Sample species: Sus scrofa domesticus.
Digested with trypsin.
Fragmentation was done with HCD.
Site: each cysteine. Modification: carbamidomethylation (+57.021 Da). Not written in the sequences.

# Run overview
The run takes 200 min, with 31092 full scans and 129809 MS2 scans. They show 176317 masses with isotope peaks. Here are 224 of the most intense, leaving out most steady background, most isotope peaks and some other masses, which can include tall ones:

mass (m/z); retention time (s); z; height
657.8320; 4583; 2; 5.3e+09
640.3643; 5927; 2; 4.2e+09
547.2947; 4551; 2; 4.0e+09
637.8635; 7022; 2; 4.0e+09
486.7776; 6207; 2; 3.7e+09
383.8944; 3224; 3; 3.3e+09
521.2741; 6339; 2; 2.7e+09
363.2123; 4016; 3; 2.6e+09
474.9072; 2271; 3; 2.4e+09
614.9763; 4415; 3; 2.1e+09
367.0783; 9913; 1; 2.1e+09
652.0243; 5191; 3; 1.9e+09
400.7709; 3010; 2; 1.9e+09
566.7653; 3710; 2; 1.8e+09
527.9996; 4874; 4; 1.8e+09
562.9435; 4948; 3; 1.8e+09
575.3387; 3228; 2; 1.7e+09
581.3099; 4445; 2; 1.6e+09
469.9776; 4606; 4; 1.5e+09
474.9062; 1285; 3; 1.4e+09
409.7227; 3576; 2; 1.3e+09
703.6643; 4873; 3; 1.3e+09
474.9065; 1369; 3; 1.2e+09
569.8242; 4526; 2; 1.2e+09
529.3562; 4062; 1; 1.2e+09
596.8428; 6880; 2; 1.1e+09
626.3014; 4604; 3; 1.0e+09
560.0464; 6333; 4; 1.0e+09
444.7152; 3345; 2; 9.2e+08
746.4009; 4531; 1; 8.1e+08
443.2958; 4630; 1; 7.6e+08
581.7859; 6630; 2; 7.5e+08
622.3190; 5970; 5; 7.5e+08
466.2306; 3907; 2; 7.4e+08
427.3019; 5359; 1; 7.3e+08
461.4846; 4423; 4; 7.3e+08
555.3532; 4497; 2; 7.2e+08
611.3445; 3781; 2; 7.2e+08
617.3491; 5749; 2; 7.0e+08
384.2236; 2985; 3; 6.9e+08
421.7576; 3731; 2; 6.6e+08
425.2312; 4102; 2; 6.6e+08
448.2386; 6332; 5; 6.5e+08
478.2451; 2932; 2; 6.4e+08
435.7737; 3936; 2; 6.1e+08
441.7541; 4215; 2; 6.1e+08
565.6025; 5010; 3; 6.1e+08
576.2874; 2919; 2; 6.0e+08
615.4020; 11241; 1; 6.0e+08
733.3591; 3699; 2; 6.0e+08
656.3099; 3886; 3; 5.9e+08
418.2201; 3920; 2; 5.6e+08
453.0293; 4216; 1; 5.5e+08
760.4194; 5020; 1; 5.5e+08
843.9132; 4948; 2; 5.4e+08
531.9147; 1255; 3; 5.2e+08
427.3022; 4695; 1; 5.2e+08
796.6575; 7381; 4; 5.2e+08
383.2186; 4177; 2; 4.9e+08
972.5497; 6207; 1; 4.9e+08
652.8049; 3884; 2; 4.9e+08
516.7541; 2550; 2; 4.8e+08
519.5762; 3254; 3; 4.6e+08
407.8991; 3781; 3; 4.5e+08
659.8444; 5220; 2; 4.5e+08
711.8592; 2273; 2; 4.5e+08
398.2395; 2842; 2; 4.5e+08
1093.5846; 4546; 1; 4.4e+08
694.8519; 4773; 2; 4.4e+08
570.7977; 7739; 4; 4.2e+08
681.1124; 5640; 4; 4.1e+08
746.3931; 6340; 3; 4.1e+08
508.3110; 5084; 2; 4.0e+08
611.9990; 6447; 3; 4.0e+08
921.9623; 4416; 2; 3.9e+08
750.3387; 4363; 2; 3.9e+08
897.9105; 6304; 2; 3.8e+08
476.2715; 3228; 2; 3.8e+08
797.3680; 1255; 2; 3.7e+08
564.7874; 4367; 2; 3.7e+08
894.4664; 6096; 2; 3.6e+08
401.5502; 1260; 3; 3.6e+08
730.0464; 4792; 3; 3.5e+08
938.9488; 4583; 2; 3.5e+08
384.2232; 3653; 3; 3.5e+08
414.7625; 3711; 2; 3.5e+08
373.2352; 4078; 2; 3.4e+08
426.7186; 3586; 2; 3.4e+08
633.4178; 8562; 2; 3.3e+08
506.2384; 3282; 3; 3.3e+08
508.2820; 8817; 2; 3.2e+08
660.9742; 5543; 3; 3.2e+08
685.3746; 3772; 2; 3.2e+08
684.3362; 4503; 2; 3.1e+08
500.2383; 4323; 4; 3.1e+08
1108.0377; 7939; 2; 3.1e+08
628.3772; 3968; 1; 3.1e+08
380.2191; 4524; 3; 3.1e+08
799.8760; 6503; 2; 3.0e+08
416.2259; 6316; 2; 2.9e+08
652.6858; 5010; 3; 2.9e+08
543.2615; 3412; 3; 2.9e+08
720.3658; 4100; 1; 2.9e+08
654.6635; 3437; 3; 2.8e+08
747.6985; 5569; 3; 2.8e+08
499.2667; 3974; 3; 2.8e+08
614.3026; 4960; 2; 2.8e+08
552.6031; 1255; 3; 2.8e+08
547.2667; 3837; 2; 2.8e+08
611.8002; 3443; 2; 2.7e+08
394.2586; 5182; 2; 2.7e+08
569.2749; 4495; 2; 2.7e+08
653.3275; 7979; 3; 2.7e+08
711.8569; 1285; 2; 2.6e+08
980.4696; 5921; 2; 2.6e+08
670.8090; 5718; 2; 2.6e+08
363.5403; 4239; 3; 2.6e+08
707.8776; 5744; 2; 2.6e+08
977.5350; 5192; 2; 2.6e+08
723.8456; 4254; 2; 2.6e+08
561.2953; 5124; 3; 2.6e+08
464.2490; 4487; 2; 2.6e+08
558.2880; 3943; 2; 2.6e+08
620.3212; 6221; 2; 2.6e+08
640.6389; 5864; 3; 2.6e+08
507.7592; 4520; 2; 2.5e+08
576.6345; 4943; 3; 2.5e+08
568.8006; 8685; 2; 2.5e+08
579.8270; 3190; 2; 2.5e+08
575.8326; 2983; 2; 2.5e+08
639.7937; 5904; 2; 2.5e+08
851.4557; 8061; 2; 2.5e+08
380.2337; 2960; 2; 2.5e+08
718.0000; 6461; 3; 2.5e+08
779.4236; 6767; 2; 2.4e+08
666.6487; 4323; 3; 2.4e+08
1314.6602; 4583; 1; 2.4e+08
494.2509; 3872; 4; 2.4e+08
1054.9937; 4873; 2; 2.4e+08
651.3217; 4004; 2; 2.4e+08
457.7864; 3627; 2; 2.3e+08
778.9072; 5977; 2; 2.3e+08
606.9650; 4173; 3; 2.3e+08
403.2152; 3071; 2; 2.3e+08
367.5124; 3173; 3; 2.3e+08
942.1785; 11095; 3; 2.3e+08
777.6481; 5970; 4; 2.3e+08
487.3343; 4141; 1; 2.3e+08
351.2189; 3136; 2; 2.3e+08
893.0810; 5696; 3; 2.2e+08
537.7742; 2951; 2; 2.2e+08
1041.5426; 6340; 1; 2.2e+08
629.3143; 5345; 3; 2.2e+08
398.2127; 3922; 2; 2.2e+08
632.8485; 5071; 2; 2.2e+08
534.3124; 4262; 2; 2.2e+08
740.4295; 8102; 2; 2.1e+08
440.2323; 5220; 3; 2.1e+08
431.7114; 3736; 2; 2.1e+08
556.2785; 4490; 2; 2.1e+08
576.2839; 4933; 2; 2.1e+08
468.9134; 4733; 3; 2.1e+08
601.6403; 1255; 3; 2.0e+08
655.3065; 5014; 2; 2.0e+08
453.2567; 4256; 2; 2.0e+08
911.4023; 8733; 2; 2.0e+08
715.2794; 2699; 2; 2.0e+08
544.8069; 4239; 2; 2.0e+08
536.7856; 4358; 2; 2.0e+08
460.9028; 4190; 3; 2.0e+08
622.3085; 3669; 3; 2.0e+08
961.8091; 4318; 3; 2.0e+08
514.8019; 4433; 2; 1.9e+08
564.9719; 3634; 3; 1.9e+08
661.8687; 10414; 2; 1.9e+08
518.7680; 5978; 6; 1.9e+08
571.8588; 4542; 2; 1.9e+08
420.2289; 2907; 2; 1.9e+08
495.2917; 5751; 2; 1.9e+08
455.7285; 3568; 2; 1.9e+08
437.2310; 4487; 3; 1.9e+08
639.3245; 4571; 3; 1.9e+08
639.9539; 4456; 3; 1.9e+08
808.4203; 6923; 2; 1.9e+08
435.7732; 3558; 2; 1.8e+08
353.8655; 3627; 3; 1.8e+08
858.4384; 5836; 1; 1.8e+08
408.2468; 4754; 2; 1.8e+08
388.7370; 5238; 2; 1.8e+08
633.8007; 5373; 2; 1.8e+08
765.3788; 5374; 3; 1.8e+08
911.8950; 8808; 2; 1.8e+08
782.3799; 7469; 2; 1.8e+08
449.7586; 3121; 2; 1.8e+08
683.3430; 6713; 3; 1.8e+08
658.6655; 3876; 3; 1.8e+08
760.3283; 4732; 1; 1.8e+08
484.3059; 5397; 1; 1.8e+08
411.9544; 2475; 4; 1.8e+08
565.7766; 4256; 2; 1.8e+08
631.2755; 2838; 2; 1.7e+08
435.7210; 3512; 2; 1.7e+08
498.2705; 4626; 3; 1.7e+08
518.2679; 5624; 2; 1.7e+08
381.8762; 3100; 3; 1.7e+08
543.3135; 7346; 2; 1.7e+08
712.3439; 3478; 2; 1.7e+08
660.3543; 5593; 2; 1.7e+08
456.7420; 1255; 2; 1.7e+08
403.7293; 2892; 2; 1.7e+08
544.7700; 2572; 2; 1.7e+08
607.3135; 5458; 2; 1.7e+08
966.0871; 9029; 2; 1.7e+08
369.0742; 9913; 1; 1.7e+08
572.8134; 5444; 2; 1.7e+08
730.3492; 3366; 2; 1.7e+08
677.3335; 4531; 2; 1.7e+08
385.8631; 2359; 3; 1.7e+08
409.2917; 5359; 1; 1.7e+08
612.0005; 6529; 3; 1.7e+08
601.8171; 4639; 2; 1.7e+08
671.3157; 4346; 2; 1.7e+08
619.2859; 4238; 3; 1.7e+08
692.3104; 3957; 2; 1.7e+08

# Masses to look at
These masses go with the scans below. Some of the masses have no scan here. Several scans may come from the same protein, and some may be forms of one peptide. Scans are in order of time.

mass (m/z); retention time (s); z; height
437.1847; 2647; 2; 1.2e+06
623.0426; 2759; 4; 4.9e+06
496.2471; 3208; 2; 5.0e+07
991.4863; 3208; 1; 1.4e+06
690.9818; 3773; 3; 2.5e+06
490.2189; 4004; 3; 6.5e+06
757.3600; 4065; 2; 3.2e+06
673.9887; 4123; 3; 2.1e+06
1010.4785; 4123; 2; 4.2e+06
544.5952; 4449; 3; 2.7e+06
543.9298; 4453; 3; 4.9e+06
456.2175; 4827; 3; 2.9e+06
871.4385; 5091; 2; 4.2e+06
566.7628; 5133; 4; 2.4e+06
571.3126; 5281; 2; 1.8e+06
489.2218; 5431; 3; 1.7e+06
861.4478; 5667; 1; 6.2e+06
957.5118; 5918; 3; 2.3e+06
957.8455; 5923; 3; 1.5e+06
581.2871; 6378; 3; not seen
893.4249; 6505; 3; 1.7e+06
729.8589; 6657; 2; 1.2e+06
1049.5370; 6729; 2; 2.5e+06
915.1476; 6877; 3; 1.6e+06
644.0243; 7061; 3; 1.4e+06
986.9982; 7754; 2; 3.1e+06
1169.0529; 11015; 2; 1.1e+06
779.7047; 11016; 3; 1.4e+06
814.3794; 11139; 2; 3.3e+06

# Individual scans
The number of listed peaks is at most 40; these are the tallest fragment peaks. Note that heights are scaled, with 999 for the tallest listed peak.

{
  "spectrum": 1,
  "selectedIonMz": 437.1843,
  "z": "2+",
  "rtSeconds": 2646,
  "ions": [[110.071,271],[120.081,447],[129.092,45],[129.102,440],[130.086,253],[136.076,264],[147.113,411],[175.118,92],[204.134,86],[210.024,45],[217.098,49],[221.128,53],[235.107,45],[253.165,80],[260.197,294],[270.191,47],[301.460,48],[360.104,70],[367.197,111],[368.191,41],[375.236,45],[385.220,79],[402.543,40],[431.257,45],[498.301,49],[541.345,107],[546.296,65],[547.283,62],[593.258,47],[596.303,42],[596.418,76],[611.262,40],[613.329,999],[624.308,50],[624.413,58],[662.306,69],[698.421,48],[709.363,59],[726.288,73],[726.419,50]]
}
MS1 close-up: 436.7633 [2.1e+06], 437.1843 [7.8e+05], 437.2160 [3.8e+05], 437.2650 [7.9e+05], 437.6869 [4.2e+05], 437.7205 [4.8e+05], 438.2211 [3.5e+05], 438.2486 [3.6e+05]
Top candidate: FDEDYGK, 98%
Fragment matches: 147.113 y1 | 204.134 y2 | 367.197 y3 | 611.262 y5 | 726.288 y6 | 129.102 y1-H2O | 130.086 y1-NH3 | 593.258 y5-H2O | 235.107 a2 | 360.104 internal DED | 120.081 F immonium | 136.076 Y immonium

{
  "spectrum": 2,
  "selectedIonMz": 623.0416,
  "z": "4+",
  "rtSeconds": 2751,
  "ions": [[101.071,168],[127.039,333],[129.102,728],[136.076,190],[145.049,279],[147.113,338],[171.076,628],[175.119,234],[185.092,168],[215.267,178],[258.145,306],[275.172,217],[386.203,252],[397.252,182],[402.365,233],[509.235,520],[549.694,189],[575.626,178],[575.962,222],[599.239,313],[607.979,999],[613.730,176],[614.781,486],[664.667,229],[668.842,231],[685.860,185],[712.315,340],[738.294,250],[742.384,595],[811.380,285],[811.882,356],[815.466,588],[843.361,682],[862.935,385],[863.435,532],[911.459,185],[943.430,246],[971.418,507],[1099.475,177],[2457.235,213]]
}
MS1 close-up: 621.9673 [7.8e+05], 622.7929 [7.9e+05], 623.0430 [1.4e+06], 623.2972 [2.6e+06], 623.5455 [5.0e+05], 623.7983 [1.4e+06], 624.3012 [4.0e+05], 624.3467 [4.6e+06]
Top candidate: not identified

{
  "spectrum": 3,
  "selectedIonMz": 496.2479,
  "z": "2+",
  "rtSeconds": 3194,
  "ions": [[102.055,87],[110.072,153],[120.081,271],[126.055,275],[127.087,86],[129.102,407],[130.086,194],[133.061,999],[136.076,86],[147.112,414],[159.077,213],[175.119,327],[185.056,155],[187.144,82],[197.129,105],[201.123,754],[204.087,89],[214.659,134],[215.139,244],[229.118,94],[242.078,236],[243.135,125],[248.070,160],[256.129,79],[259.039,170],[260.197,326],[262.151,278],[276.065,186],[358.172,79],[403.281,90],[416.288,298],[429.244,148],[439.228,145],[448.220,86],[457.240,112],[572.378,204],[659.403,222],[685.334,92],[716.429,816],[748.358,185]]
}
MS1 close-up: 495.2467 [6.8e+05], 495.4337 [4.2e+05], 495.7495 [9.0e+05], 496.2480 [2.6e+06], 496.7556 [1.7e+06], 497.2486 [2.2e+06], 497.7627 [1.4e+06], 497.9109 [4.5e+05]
Top candidate: DCGSGVGVIK, 99%
Fragment matches: 147.112 y1 | 260.197 y2 | 416.288 y4 | 572.378 y6 | 659.403 y7 | 716.429 y8 | 276.065 b2 | 129.102 y1-H2O | 130.086 y1-NH3 | 248.070 a2

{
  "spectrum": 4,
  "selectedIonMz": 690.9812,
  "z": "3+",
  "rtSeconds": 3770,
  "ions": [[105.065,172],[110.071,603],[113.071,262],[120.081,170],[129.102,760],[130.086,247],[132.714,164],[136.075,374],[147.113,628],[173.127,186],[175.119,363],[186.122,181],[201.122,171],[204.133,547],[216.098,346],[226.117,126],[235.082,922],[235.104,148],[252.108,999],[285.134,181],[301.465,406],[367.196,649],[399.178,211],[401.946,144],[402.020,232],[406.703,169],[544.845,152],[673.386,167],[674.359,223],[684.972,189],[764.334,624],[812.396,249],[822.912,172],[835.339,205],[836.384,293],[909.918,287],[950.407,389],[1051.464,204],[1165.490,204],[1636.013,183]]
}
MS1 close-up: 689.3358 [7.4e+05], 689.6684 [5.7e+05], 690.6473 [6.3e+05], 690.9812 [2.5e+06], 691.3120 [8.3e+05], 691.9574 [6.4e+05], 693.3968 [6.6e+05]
Top candidate: NHFTVAQNERFDEDYGK via the M+1 peak, 90%
Fragment matches: 147.113 y1 | 204.133 y2 | 367.196 y3 | 836.384 y14++ | 909.918 y15++ | 252.108 b2 | 399.178 b3 | 129.102 y1-H2O | 130.086 y1-NH3 | 186.122 y2-H2O | 235.082 b2-NH3 | 684.972 precursor-NH3+++ | 173.127 internal TV-CO | 201.122 internal TV | 285.134 internal HF | 110.071 H immonium | 120.081 F immonium | 136.075 Y immonium

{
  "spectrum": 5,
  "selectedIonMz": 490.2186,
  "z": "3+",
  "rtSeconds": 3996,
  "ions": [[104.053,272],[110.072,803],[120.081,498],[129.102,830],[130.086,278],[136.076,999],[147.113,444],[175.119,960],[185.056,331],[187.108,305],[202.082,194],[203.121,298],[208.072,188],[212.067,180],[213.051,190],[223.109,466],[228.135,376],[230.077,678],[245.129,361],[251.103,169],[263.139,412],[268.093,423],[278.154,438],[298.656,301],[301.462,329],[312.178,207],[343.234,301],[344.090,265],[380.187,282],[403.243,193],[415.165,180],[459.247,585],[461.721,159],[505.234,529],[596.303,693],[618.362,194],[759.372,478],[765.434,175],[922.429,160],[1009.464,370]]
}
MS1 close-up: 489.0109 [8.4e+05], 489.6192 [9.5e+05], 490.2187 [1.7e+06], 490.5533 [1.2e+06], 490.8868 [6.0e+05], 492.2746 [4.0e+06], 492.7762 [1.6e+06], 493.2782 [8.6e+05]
Top candidate: DNMVSYYHFHR, 99%
Fragment matches: 175.119 y1 | 312.178 y2 | 459.247 y3 | 596.303 y4 | 298.656 y4++ | 759.372 y5 | 380.187 y5++ | 922.429 y6 | 461.721 y6++ | 1009.464 y7 | 505.234 y7++ | 230.077 b2 | 212.067 b2-H2O | 213.051 b2-NH3 | 344.090 b3-NH3 | 202.082 a2 | 187.108 internal VS | 223.109 internal SY-CO | 251.103 internal SY | 104.053 M immonium | 110.072 H immonium | 120.081 F immonium | 136.076 Y immonium

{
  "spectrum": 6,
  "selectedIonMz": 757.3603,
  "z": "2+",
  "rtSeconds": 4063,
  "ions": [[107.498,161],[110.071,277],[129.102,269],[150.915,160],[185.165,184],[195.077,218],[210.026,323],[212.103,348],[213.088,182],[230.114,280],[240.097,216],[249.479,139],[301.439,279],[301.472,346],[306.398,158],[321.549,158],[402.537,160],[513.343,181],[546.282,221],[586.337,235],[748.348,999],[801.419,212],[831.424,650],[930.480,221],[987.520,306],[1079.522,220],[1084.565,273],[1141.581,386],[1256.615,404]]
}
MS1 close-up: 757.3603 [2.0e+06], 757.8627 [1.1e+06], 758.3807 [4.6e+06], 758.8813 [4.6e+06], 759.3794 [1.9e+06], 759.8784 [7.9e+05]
Top candidate: QEDGPGVERPSTEL, 99%
Fragment matches: 546.282 y5 | 831.424 y7 | 930.480 y8 | 987.520 y9 | 1084.565 y10 | 1141.581 y11 | 1256.615 y12 | 240.097 b2-H2O | 230.114 a2 | 748.348 precursor-H2O++ | 212.103 internal GPG

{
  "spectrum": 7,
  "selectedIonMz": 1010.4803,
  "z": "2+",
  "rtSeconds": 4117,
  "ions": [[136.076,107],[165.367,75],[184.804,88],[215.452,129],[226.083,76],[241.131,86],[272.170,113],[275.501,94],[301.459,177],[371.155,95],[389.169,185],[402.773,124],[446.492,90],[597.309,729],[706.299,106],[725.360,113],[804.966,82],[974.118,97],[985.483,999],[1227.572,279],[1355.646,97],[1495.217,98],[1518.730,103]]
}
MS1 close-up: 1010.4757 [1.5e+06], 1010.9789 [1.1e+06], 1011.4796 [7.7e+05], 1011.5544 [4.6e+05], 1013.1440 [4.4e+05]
Top candidate: ATSEIYQNQPYGAPGGNPR, 90%
Fragment matches: 272.170 y2 | 597.309 y6 | 725.360 y8 | 985.483 y10 | 1227.572 y12 | 1355.646 y13 | 1518.730 y14 | 389.169 b4 | 371.155 b4-H2O | 136.076 Y immonium

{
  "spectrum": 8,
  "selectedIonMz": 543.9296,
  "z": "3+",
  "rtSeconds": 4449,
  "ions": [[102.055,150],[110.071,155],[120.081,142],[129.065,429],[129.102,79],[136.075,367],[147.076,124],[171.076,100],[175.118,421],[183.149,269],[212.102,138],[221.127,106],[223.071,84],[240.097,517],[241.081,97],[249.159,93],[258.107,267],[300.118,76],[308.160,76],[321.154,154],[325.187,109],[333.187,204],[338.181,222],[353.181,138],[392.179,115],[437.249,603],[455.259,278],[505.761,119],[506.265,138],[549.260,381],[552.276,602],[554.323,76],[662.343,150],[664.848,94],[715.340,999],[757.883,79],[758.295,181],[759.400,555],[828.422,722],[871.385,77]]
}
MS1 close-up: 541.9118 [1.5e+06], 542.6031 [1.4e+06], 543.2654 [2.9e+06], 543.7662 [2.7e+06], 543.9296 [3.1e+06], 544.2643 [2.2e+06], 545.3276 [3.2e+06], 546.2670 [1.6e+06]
Top candidate: AQHGFCGIPITDTGR, 90%
Fragment matches: 175.118 y1 | 333.187 y3 | 549.260 y5 | 662.343 y6 | 759.400 y7 | 758.295 b7 | 871.385 b8 | 110.071 H immonium | 120.081 F immonium
Probable second peptide in the scan: EQIYDVYR/2 at m/z 543.27, with 258.107 b2 | 338.181 y2 | 437.249 y3 | 552.276 y4 | 715.340 y5 | 828.422 y6

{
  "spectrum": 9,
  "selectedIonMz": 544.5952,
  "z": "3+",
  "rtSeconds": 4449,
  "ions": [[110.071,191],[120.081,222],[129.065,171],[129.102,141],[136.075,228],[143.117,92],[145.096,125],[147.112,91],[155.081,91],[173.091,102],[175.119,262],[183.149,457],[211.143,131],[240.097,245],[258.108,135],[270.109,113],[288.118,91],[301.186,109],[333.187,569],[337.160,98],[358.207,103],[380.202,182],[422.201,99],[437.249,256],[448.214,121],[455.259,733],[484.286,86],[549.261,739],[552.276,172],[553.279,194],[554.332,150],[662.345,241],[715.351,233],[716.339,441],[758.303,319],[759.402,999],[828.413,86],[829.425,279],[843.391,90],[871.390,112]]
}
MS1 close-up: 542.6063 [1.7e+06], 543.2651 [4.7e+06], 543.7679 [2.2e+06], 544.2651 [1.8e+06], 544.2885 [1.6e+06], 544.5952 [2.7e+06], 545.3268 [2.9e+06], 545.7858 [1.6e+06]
Top candidate: AQHGFCGIPITDTGR via the M+2 peak, 90%
Fragment matches: 175.119 y1 | 333.187 y3 | 448.214 y4 | 549.261 y5 | 662.345 y6 | 759.402 y7 | 380.202 y7++ | 337.160 b3 | 758.303 b7 | 871.390 b8 | 843.391 a8 | 183.149 internal IP-CO | 211.143 internal IP | 110.071 H immonium | 120.081 F immonium

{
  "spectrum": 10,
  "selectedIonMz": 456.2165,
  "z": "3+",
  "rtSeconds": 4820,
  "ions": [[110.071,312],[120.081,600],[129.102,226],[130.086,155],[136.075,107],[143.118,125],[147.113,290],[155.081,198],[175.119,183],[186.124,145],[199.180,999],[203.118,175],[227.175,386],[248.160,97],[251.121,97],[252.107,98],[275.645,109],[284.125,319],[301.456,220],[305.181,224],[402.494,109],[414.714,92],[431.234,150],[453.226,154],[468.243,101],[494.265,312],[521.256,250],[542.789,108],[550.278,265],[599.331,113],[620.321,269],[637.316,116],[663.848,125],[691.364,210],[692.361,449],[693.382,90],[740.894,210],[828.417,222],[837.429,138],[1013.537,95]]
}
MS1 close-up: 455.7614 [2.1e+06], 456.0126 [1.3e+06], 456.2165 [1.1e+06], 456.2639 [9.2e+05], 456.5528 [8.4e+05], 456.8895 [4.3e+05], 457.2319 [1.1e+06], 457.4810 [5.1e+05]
Top candidate: FMNHSISPFMR, 99%
Fragment matches: 175.119 y1 | 453.226 y3 | 550.278 y4 | 275.645 y4++ | 637.316 y5 | 837.429 y7 | 251.121 a2 | 110.071 H immonium | 120.081 F immonium

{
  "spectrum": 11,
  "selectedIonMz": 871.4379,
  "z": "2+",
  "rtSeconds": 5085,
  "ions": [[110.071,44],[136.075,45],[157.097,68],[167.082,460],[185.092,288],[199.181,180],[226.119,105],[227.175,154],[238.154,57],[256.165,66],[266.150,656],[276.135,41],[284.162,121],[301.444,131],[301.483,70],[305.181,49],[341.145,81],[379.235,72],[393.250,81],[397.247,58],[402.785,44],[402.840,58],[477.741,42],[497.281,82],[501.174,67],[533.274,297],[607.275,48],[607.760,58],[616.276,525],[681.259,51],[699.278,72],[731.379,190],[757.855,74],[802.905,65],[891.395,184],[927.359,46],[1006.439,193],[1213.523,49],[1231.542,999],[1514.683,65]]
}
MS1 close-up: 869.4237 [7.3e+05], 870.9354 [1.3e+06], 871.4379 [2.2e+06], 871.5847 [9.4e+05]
Top candidate: ILPSVPQDCPTPMGTK via the M+1 peak, 90%
Fragment matches: 305.181 y3 | 533.274 y5 | 731.379 y7 | 891.395 y8 | 1006.439 y9 | 1231.542 y11 | 616.276 y11++ | 1514.683 y14 | 757.855 y14++ | 227.175 b2 | 1213.523 y11-H2O | 607.275 y11-H2O++ | 607.760 y11-NH3++ | 393.250 b4-H2O | 199.181 a2 | 157.097 internal PS-CO | 167.082 internal PS-H2O | 185.092 internal PS | 226.119 internal PQ | 266.150 internal PSV-H2O | 284.162 internal PSV | 341.145 internal PQD | 397.247 internal LPSV | 501.174 internal PQDC | 699.278 internal PQDCPT

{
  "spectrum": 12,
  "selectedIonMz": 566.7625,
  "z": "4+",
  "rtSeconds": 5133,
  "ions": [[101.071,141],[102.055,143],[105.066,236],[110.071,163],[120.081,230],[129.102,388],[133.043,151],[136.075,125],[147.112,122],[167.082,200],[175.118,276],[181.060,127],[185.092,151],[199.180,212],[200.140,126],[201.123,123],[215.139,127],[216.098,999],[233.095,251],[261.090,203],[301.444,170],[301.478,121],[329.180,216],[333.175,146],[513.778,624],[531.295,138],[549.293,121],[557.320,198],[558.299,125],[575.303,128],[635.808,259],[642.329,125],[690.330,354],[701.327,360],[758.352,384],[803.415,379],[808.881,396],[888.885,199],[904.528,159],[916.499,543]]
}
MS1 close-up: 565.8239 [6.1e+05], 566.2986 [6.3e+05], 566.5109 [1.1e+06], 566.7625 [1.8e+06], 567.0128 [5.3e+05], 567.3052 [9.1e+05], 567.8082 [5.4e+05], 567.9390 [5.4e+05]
Top candidate: EMLICTNMEDLRDQTHTR via the M+1 peak, 99%
Fragment matches: 175.118 y1 | 642.329 y5 | 513.778 y8++ | 635.808 y10++ | 701.327 y11++ | 758.352 y12++ | 808.881 y13++ | 888.885 y14++ | 261.090 b2 | 102.055 a1 | 233.095 a2 | 101.071 Q immonium | 110.071 H immonium | 133.043 C(cam) immonium

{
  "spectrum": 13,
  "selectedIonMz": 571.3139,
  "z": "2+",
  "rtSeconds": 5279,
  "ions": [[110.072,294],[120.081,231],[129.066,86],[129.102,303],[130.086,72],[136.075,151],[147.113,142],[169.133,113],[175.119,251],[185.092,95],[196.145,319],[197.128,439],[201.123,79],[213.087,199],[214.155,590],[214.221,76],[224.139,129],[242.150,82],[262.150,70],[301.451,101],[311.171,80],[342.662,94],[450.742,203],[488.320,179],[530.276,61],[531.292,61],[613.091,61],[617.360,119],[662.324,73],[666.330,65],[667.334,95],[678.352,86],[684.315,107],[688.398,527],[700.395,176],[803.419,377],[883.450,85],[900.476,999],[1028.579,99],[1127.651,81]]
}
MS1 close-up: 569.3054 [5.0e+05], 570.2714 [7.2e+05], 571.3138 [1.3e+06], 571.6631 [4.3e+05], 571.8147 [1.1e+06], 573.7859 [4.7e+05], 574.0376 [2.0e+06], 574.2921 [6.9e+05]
Top candidate: QLPDAELLSR, 99%
Fragment matches: 175.119 y1 | 262.150 y2 | 488.320 y4 | 617.360 y5 | 688.398 y6 | 803.419 y7 | 900.476 y8 | 450.742 y8++ | 242.150 b2 | 883.450 y8-NH3 | 224.139 b2-H2O | 214.155 a2 | 185.092 internal PD-CO | 201.123 internal LS | 213.087 internal PD

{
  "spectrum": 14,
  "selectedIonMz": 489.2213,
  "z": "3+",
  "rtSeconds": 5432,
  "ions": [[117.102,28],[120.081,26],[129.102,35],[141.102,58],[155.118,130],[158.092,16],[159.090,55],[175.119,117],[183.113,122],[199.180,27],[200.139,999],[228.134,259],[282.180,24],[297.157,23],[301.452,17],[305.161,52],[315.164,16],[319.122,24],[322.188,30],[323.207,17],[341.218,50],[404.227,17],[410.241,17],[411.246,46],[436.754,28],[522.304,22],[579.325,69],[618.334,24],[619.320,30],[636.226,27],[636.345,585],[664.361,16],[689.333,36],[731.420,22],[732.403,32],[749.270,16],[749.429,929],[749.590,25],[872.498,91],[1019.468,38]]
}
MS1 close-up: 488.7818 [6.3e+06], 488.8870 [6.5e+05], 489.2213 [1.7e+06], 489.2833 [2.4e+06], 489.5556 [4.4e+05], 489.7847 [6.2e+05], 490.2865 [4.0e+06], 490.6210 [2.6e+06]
Top candidate: VCWGSWYDHVR via the M+1 peak, 60%
Fragment matches: 175.119 y1 | 411.246 y3 | 689.333 y5 | 1019.468 y8 | 158.092 y1-NH3 | 159.090 W immonium

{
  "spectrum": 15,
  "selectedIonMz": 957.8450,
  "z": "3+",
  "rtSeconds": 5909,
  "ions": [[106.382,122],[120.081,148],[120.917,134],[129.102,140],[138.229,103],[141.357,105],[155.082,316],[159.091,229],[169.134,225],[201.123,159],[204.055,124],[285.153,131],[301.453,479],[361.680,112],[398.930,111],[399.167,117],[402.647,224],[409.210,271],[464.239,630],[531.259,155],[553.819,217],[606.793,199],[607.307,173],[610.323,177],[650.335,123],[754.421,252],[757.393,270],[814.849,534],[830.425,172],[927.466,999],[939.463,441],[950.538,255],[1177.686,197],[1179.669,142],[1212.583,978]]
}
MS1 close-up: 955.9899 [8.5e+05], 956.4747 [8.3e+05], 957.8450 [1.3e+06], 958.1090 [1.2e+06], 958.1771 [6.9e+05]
Top candidate: KAVQGGAAAPVVGAVQGPVPGMPPMTQTPR via the M+2 peak, 60%
Fragment matches: 830.425 y7 | 927.466 y8 | 464.239 y8++ | 1212.583 y11 | 606.793 y11++ | 754.421 b9 | 950.538 b11 | 553.819 b13++ | 1177.686 b14 | 155.082 internal GP | 285.153 internal VQG

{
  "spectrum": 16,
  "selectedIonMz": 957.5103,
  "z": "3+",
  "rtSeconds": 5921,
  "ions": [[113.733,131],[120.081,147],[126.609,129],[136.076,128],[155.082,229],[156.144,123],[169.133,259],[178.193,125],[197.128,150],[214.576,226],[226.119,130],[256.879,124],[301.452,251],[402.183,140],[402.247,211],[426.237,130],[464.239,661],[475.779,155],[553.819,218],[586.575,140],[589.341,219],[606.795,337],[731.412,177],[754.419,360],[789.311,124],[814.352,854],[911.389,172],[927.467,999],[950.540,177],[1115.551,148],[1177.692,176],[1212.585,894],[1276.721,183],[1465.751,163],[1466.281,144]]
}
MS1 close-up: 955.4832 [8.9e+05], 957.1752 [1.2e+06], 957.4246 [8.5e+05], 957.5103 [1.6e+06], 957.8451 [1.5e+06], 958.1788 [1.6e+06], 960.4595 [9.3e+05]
Top candidate: KAVQGGAAAPVVGAVQGPVPGMPPMTQTPR via the M+1 peak, 90%
Fragment matches: 927.467 y8 | 464.239 y8++ | 1115.551 y10 | 1212.585 y11 | 606.795 y11++ | 1465.751 y14 | 754.419 b9 | 426.237 b10++ | 950.540 b11 | 475.779 b11++ | 553.819 b13++ | 1177.692 b14 | 589.341 b14++ | 1276.721 b15 | 731.412 b17++ | 155.082 internal GP | 169.133 internal PV-CO | 197.128 internal PV

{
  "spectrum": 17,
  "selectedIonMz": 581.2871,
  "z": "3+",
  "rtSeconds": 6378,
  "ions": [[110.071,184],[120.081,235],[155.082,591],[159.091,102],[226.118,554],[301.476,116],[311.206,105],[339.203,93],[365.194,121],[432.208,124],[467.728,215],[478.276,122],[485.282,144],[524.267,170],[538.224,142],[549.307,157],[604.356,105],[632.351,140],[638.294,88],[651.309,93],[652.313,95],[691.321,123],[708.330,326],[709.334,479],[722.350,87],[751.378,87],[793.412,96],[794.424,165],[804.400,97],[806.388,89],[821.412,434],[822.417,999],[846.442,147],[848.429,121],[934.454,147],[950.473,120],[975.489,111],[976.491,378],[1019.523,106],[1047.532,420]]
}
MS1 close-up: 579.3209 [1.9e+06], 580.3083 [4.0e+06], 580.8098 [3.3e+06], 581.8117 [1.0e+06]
Top candidate: RSIQFVDWCPTGFK via the M+1 peak, 80%
Fragment matches: 549.307 y5 | 709.334 y6 | 485.282 b4 | 632.351 b5 | 846.442 b7 | 691.321 y6-H2O | 604.356 a5 | 120.081 F immonium | 159.091 W immonium

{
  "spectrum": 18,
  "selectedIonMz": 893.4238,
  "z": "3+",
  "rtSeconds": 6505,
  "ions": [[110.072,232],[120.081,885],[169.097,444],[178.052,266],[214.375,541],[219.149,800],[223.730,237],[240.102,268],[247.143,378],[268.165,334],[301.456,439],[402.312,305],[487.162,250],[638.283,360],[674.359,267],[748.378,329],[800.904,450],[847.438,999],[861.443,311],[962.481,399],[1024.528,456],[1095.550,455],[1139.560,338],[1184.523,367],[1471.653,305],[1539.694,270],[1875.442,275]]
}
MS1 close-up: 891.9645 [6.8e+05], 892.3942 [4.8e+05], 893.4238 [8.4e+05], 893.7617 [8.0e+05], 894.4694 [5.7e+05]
Top candidate: none found

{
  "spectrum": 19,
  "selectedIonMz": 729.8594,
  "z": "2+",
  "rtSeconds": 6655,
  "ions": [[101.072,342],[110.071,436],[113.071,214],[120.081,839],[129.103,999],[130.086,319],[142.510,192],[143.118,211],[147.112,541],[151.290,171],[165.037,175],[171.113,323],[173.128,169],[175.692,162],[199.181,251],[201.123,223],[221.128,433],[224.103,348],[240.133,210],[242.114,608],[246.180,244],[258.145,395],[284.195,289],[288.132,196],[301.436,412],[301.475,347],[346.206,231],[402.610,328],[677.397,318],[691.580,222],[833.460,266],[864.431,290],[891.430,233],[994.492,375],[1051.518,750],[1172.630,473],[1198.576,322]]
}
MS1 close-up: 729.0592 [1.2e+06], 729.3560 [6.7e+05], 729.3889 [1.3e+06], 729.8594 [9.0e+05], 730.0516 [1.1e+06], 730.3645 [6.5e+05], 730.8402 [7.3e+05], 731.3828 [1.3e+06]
Top candidate: ASTFGGEMGFNLVK via the M+1 peak, 90%
Fragment matches: 147.112 y1 | 246.180 y2 | 677.397 y6 | 994.492 y9 | 1051.518 y10 | 1198.576 y11 | 129.103 y1-H2O | 130.086 y1-NH3 | 242.114 b3-H2O | 120.081 F immonium

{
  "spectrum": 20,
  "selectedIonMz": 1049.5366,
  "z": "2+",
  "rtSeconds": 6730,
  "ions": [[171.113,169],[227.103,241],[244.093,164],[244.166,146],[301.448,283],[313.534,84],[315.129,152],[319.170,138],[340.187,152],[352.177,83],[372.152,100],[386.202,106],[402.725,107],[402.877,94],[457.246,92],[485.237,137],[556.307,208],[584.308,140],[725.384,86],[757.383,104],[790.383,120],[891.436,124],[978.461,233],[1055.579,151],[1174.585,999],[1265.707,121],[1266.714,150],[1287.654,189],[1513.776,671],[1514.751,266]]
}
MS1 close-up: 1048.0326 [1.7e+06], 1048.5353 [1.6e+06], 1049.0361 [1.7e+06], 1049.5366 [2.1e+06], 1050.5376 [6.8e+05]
Top candidate: GIVN[Deamidated]GAAPELPVSTSGPMVGSR via the M+1 peak, 90%
Fragment matches: 319.170 y3 | 790.383 y8 | 891.436 y9 | 978.461 y10 | 1174.585 y12 | 1287.654 y13 | 1513.776 y15 | 757.383 y15++ | 171.113 b2 | 584.308 b7 | 556.307 a7 | 227.103 internal PE | 244.093 internal N[Deamidated]GA | 315.129 internal N[Deamidated]GAA | 340.187 internal PEL

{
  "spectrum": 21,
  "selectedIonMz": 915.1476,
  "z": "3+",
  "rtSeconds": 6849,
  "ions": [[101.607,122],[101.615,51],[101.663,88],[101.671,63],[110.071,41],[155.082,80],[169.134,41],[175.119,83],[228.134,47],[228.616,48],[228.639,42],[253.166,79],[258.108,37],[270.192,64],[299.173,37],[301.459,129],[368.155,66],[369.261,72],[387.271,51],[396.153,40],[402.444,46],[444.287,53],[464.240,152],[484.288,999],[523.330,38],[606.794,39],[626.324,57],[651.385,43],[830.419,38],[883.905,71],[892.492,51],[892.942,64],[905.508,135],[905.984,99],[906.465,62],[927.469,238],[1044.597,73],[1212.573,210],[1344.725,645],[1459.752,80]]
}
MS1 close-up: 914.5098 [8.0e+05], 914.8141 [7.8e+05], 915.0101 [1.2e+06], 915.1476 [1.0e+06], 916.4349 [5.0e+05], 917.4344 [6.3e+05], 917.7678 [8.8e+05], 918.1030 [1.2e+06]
Top candidate: AVQGGAAAPVVGAVQGPVPGMPPMTQTPR via the M+2 peak, 60%
Fragment matches: 175.119 y1 | 830.419 y7 | 927.469 y8 | 464.240 y8++ | 1212.573 y11 | 606.794 y11++ | 299.173 b3 | 626.324 b8

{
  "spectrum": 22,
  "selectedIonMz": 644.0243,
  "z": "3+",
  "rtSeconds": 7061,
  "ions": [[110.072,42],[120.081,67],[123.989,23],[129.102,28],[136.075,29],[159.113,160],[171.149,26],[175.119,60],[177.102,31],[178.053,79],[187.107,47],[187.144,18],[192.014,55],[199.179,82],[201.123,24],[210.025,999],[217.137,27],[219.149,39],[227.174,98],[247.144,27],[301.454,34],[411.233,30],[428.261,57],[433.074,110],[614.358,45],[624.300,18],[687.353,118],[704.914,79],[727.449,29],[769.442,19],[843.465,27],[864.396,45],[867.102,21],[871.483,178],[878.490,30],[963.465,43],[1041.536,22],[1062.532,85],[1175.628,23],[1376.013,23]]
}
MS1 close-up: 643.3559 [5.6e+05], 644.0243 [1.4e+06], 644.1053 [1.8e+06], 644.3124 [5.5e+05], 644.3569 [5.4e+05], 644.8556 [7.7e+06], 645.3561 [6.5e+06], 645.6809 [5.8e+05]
Top candidate: SVGFEPVRDTLLSVPGVR via the M+2 peak, 90%
Fragment matches: 175.119 y1 | 428.261 y4 | 614.358 y6 | 727.449 y7 | 704.914 y13++ | 769.442 y14++ | 871.483 y16++ | 187.107 b2 | 411.233 y4-NH3 | 159.113 a2 | 120.081 F immonium

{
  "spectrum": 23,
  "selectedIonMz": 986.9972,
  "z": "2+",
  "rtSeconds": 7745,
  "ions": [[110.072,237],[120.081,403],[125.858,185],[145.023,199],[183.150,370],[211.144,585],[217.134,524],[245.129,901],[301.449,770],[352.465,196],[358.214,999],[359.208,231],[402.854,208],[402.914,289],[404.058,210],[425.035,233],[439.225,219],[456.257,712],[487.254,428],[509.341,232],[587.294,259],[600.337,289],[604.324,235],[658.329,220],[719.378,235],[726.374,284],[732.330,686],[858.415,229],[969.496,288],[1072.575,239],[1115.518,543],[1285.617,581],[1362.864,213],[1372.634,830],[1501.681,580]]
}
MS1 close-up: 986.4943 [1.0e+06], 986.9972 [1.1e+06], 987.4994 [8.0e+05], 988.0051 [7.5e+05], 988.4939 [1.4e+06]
Top candidate: IPFLESGLEQAEAMPSPR via the M+1 peak, 99%
Fragment matches: 359.208 y3 | 456.257 y4 | 587.294 y5 | 658.329 y6 | 858.415 y8 | 1115.518 y10 | 1285.617 y12 | 1372.634 y13 | 1501.681 y14 | 211.144 b2 | 358.214 b3 | 600.337 b5 | 439.225 y4-NH3 | 726.374 b7-H2O | 183.150 a2 | 217.134 internal PF-CO | 245.129 internal PF | 487.254 internal PFLE | 120.081 F immonium

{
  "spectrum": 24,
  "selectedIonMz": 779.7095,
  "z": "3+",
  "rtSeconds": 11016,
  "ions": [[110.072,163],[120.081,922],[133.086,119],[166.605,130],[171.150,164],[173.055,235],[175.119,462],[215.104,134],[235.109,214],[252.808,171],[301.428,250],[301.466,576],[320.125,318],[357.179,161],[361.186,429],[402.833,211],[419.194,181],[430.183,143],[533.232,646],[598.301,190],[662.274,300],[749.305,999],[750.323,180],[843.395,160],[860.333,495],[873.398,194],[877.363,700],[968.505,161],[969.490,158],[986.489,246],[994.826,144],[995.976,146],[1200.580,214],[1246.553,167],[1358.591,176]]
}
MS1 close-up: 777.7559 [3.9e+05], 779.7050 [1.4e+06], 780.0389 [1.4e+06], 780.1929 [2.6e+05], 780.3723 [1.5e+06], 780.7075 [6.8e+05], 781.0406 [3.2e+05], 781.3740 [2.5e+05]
Top candidate: AGTTWVQEIVDFIQSEGDADR, 90%
Fragment matches: 175.119 y1 | 361.186 y3 | 533.232 y5 | 662.274 y6 | 749.305 y7 | 877.363 y8 | 873.398 b8 | 986.489 b9 | 1200.580 b11 | 860.333 y8-NH3 | 430.183 y8-H2O++ | 598.301 b6-H2O | 173.055 internal GD | 215.104 internal VD | 357.179 internal VQE | 120.081 F immonium

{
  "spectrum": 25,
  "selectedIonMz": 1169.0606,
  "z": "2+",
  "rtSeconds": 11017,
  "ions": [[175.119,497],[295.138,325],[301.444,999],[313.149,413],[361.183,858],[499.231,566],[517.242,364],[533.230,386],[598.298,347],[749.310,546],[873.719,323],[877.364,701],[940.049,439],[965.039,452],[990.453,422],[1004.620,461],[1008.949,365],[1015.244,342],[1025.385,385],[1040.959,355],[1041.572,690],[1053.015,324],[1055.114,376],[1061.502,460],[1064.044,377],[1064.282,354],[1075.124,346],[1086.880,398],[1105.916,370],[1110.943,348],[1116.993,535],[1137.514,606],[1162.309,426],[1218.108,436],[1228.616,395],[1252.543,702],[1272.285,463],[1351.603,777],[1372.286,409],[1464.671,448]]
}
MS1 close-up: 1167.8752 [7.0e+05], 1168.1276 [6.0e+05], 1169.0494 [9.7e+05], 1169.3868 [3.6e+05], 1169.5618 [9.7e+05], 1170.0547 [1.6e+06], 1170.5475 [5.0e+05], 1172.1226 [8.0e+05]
The same neutral mass as scan 24, at another charge and at about the same time. Recurring here: that scan's y1, y3, y5, y7 and y8.
Top candidate: AGTTWVQEIVDFIQSEGDADR, 90%
Fragment matches: 175.119 y1 | 361.183 y3 | 533.230 y5 | 749.310 y7 | 877.364 y8 | 990.453 y9 | 1137.514 y10 | 1252.543 y11 | 1351.603 y12 | 517.242 b5 | 313.149 b4-H2O | 499.231 b5-H2O | 598.298 b6-H2O

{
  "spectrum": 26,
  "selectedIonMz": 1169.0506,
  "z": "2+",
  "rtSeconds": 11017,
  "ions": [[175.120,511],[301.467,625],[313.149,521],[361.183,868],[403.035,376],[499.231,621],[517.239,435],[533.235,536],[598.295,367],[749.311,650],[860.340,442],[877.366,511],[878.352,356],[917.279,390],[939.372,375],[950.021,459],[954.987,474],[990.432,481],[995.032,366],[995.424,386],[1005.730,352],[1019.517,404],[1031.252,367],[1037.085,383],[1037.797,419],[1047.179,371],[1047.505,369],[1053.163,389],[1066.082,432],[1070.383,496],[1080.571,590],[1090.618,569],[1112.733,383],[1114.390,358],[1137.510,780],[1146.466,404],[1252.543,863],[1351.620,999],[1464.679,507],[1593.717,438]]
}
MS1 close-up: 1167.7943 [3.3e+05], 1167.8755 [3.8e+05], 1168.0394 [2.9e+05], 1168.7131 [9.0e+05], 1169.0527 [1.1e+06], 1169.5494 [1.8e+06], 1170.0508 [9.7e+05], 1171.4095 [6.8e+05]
The same precursor as scan 25 and at about the same time. Recurring here: that scan's y3, y5, y7, y8, y9, y10, y11 and y12.
Top candidate: AGTTWVQEIVDFIQSEGDADR, 99%
Fragment matches: 175.120 y1 | 361.183 y3 | 533.235 y5 | 749.311 y7 | 877.366 y8 | 990.432 y9 | 1137.510 y10 | 1252.543 y11 | 1351.620 y12 | 1464.679 y13 | 1593.717 y14 | 517.239 b5 | 860.340 y8-NH3 | 313.149 b4-H2O | 499.231 b5-H2O | 598.295 b6-H2O

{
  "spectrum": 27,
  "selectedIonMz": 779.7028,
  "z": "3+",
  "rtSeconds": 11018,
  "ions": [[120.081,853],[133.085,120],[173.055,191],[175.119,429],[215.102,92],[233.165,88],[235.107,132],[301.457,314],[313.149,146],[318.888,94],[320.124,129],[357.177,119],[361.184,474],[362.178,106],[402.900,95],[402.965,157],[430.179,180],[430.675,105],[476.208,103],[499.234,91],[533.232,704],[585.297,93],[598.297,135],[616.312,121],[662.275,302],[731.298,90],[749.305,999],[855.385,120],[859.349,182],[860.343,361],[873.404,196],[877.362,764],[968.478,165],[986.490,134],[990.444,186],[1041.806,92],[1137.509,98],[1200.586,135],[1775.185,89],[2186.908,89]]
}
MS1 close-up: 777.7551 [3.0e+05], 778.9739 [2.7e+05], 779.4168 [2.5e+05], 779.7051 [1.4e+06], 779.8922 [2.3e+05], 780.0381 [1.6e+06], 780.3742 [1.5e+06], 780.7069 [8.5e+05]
The same neutral mass as scan 26, at another charge and at about the same time. The peaks in common include that scan's y1, y3, y5, y7, y8, y9 and y10.
Top candidate: AGTTWVQEIVDFIQSEGDADR, 99%
Fragment matches: 175.119 y1 | 361.184 y3 | 476.208 y4 | 533.232 y5 | 662.275 y6 | 749.305 y7 | 877.362 y8 | 990.444 y9 | 1137.509 y10 | 616.312 b6 | 873.404 b8 | 986.490 b9 | 1200.586 b11 | 731.298 y7-H2O | 859.349 y8-H2O | 860.343 y8-NH3 | 430.179 y8-H2O++ | 430.675 y8-NH3++ | 313.149 b4-H2O | 499.234 b5-H2O | 598.297 b6-H2O | 855.385 b8-H2O | 968.478 b9-H2O | 173.055 internal GD | 215.102 internal VD | 357.177 internal VQE | 120.081 F immonium

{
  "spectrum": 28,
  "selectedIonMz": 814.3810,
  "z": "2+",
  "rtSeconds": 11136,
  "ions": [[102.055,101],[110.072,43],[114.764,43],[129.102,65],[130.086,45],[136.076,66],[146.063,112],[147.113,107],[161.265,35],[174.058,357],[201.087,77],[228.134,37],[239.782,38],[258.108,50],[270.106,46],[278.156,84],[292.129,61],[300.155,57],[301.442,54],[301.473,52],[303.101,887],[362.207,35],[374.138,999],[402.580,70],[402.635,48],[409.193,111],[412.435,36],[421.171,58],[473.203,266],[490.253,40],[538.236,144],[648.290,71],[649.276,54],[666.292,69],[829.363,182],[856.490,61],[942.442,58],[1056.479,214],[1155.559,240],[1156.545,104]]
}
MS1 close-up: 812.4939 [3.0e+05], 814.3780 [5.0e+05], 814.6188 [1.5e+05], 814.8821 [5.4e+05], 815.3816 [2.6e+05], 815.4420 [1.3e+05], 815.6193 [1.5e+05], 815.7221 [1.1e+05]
Top candidate: [Acetyl]-MEAVVNLYQEMMK, 99%
Fragment matches: 147.113 y1 | 278.156 y2 | 409.193 y3 | 538.236 y4 | 666.292 y5 | 829.363 y6 | 942.442 y7 | 1056.479 y8 | 1155.559 y9 | 174.058 b1 | 303.101 b2 | 374.138 b3 | 473.203 b4 | 129.102 y1-H2O | 130.086 y1-NH3 | 648.290 y5-H2O | 146.063 a1 | 201.087 internal EA | 228.134 internal NL | 258.108 internal QE | 292.129 internal YQ | 300.155 internal EAV | 421.171 internal YQE | 102.055 E immonium | 136.076 Y immonium

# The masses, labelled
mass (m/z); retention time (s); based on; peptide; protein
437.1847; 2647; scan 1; FDEDYGK; Sulfotransferase (A0A8D1PZR9)
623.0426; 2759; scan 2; not assigned; -
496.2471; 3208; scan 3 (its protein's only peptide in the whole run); DCGSGVGVIK; NPC2 (rests on one peptide)
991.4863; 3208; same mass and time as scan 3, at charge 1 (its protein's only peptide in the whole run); DCGSGVGVIK; NPC2 (rests on one peptide)
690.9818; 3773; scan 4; NHFTVAQNERFDEDYGK via the M+1 peak; Sulfotransferase (A0A8D1PZR9)
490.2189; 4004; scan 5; DNMVSYYHFHR; Sulfotransferase (A0A8D1PZR9)
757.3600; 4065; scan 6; QEDGPGVERPSTEL; Prostaglandin G/H synthase 1 (A0A4X1ULP3)
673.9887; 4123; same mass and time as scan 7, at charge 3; ATSEIYQNQPYGAPGGNPR; SEPTIN10
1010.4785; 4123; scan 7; ATSEIYQNQPYGAPGGNPR; SEPTIN10
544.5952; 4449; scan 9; AQHGFCGIPITDTGR via the M+2 peak; IMPDH
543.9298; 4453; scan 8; AQHGFCGIPITDTGR; IMPDH
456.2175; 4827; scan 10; FMNHSISPFMR; Sulfotransferase (A0A8D1PZR9)
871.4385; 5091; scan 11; ILPSVPQDCPTPMGTK via the M+1 peak; Prostaglandin G/H synthase 1 (A0A4X1ULP3)
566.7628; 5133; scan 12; EMLICTNMEDLRDQTHTR via the M+1 peak; SEPTIN10
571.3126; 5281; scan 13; QLPDAELLSR; Prostaglandin G/H synthase 1 (A0A4X1ULP3)
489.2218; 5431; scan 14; VCWGSWYDHVR via the M+1 peak (uncertain); Sulfotransferase (A0A8D1PZR9), if the peptide is right
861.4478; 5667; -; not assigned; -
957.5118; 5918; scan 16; KAVQGGAAAPVVGAVQGPVPGMPPMTQTPR via the M+1 peak; SNRPA
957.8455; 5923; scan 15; KAVQGGAAAPVVGAVQGPVPGMPPMTQTPR via the M+2 peak (uncertain); SNRPA, if the peptide is right
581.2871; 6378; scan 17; RSIQFVDWCPTGFK via the M+1 peak (uncertain); TUBA1B, if the peptide is right
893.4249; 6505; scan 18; not assigned; -
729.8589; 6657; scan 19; ASTFGGEMGFNLVK via the M+1 peak; Prostaglandin G/H synthase 1 (A0A4X1ULP3)
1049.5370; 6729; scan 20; GIVN[Deamidated]GAAPELPVSTSGPMVGSR via the M+1 peak; ATP6V1B2
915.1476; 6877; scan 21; AVQGGAAAPVVGAVQGPVPGMPPMTQTPR via the M+2 peak (uncertain); SNRPA, if the peptide is right
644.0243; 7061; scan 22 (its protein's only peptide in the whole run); SVGFEPVRDTLLSVPGVR via the M+2 peak; slc30A3 (rests on one peptide)
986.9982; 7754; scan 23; IPFLESGLEQAEAMPSPR via the M+1 peak; Sulfotransferase (A0A8D1PZR9)
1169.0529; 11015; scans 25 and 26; AGTTWVQEIVDFIQSEGDADR; Sulfotransferase (A0A8D1PZR9)
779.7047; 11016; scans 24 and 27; AGTTWVQEIVDFIQSEGDADR; Sulfotransferase (A0A8D1PZR9)
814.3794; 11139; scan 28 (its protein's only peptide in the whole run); [Acetyl]-MEAVVNLYQEMMK; ELOVL1 (rests on one peptide)

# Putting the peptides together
- Scans 1, 4, 5, 10, 23, 24, 25, 26 and 27: 6 peptides of Sulfotransferase (LOC100623441, A0A8D1PZR9). These scans cover residues 56-76, 93-110, 141-151, 254-264 and 273-289 of its 310 residues. Scan 14 may belong here too.
- Scans 6, 11, 13 and 19: 4 peptides of Prostaglandin G/H synthase 1 (A0A4X1ULP3). These scans cover residues 161-176, 180-189, 558-571 and 598-611 of its 611 residues.
- Scans 7 and 12: 2 peptides of Septin 10 (SEPTIN10, A0A8D1SLK7). These scans cover residues 348-365 and 473-491 of its 502 residues.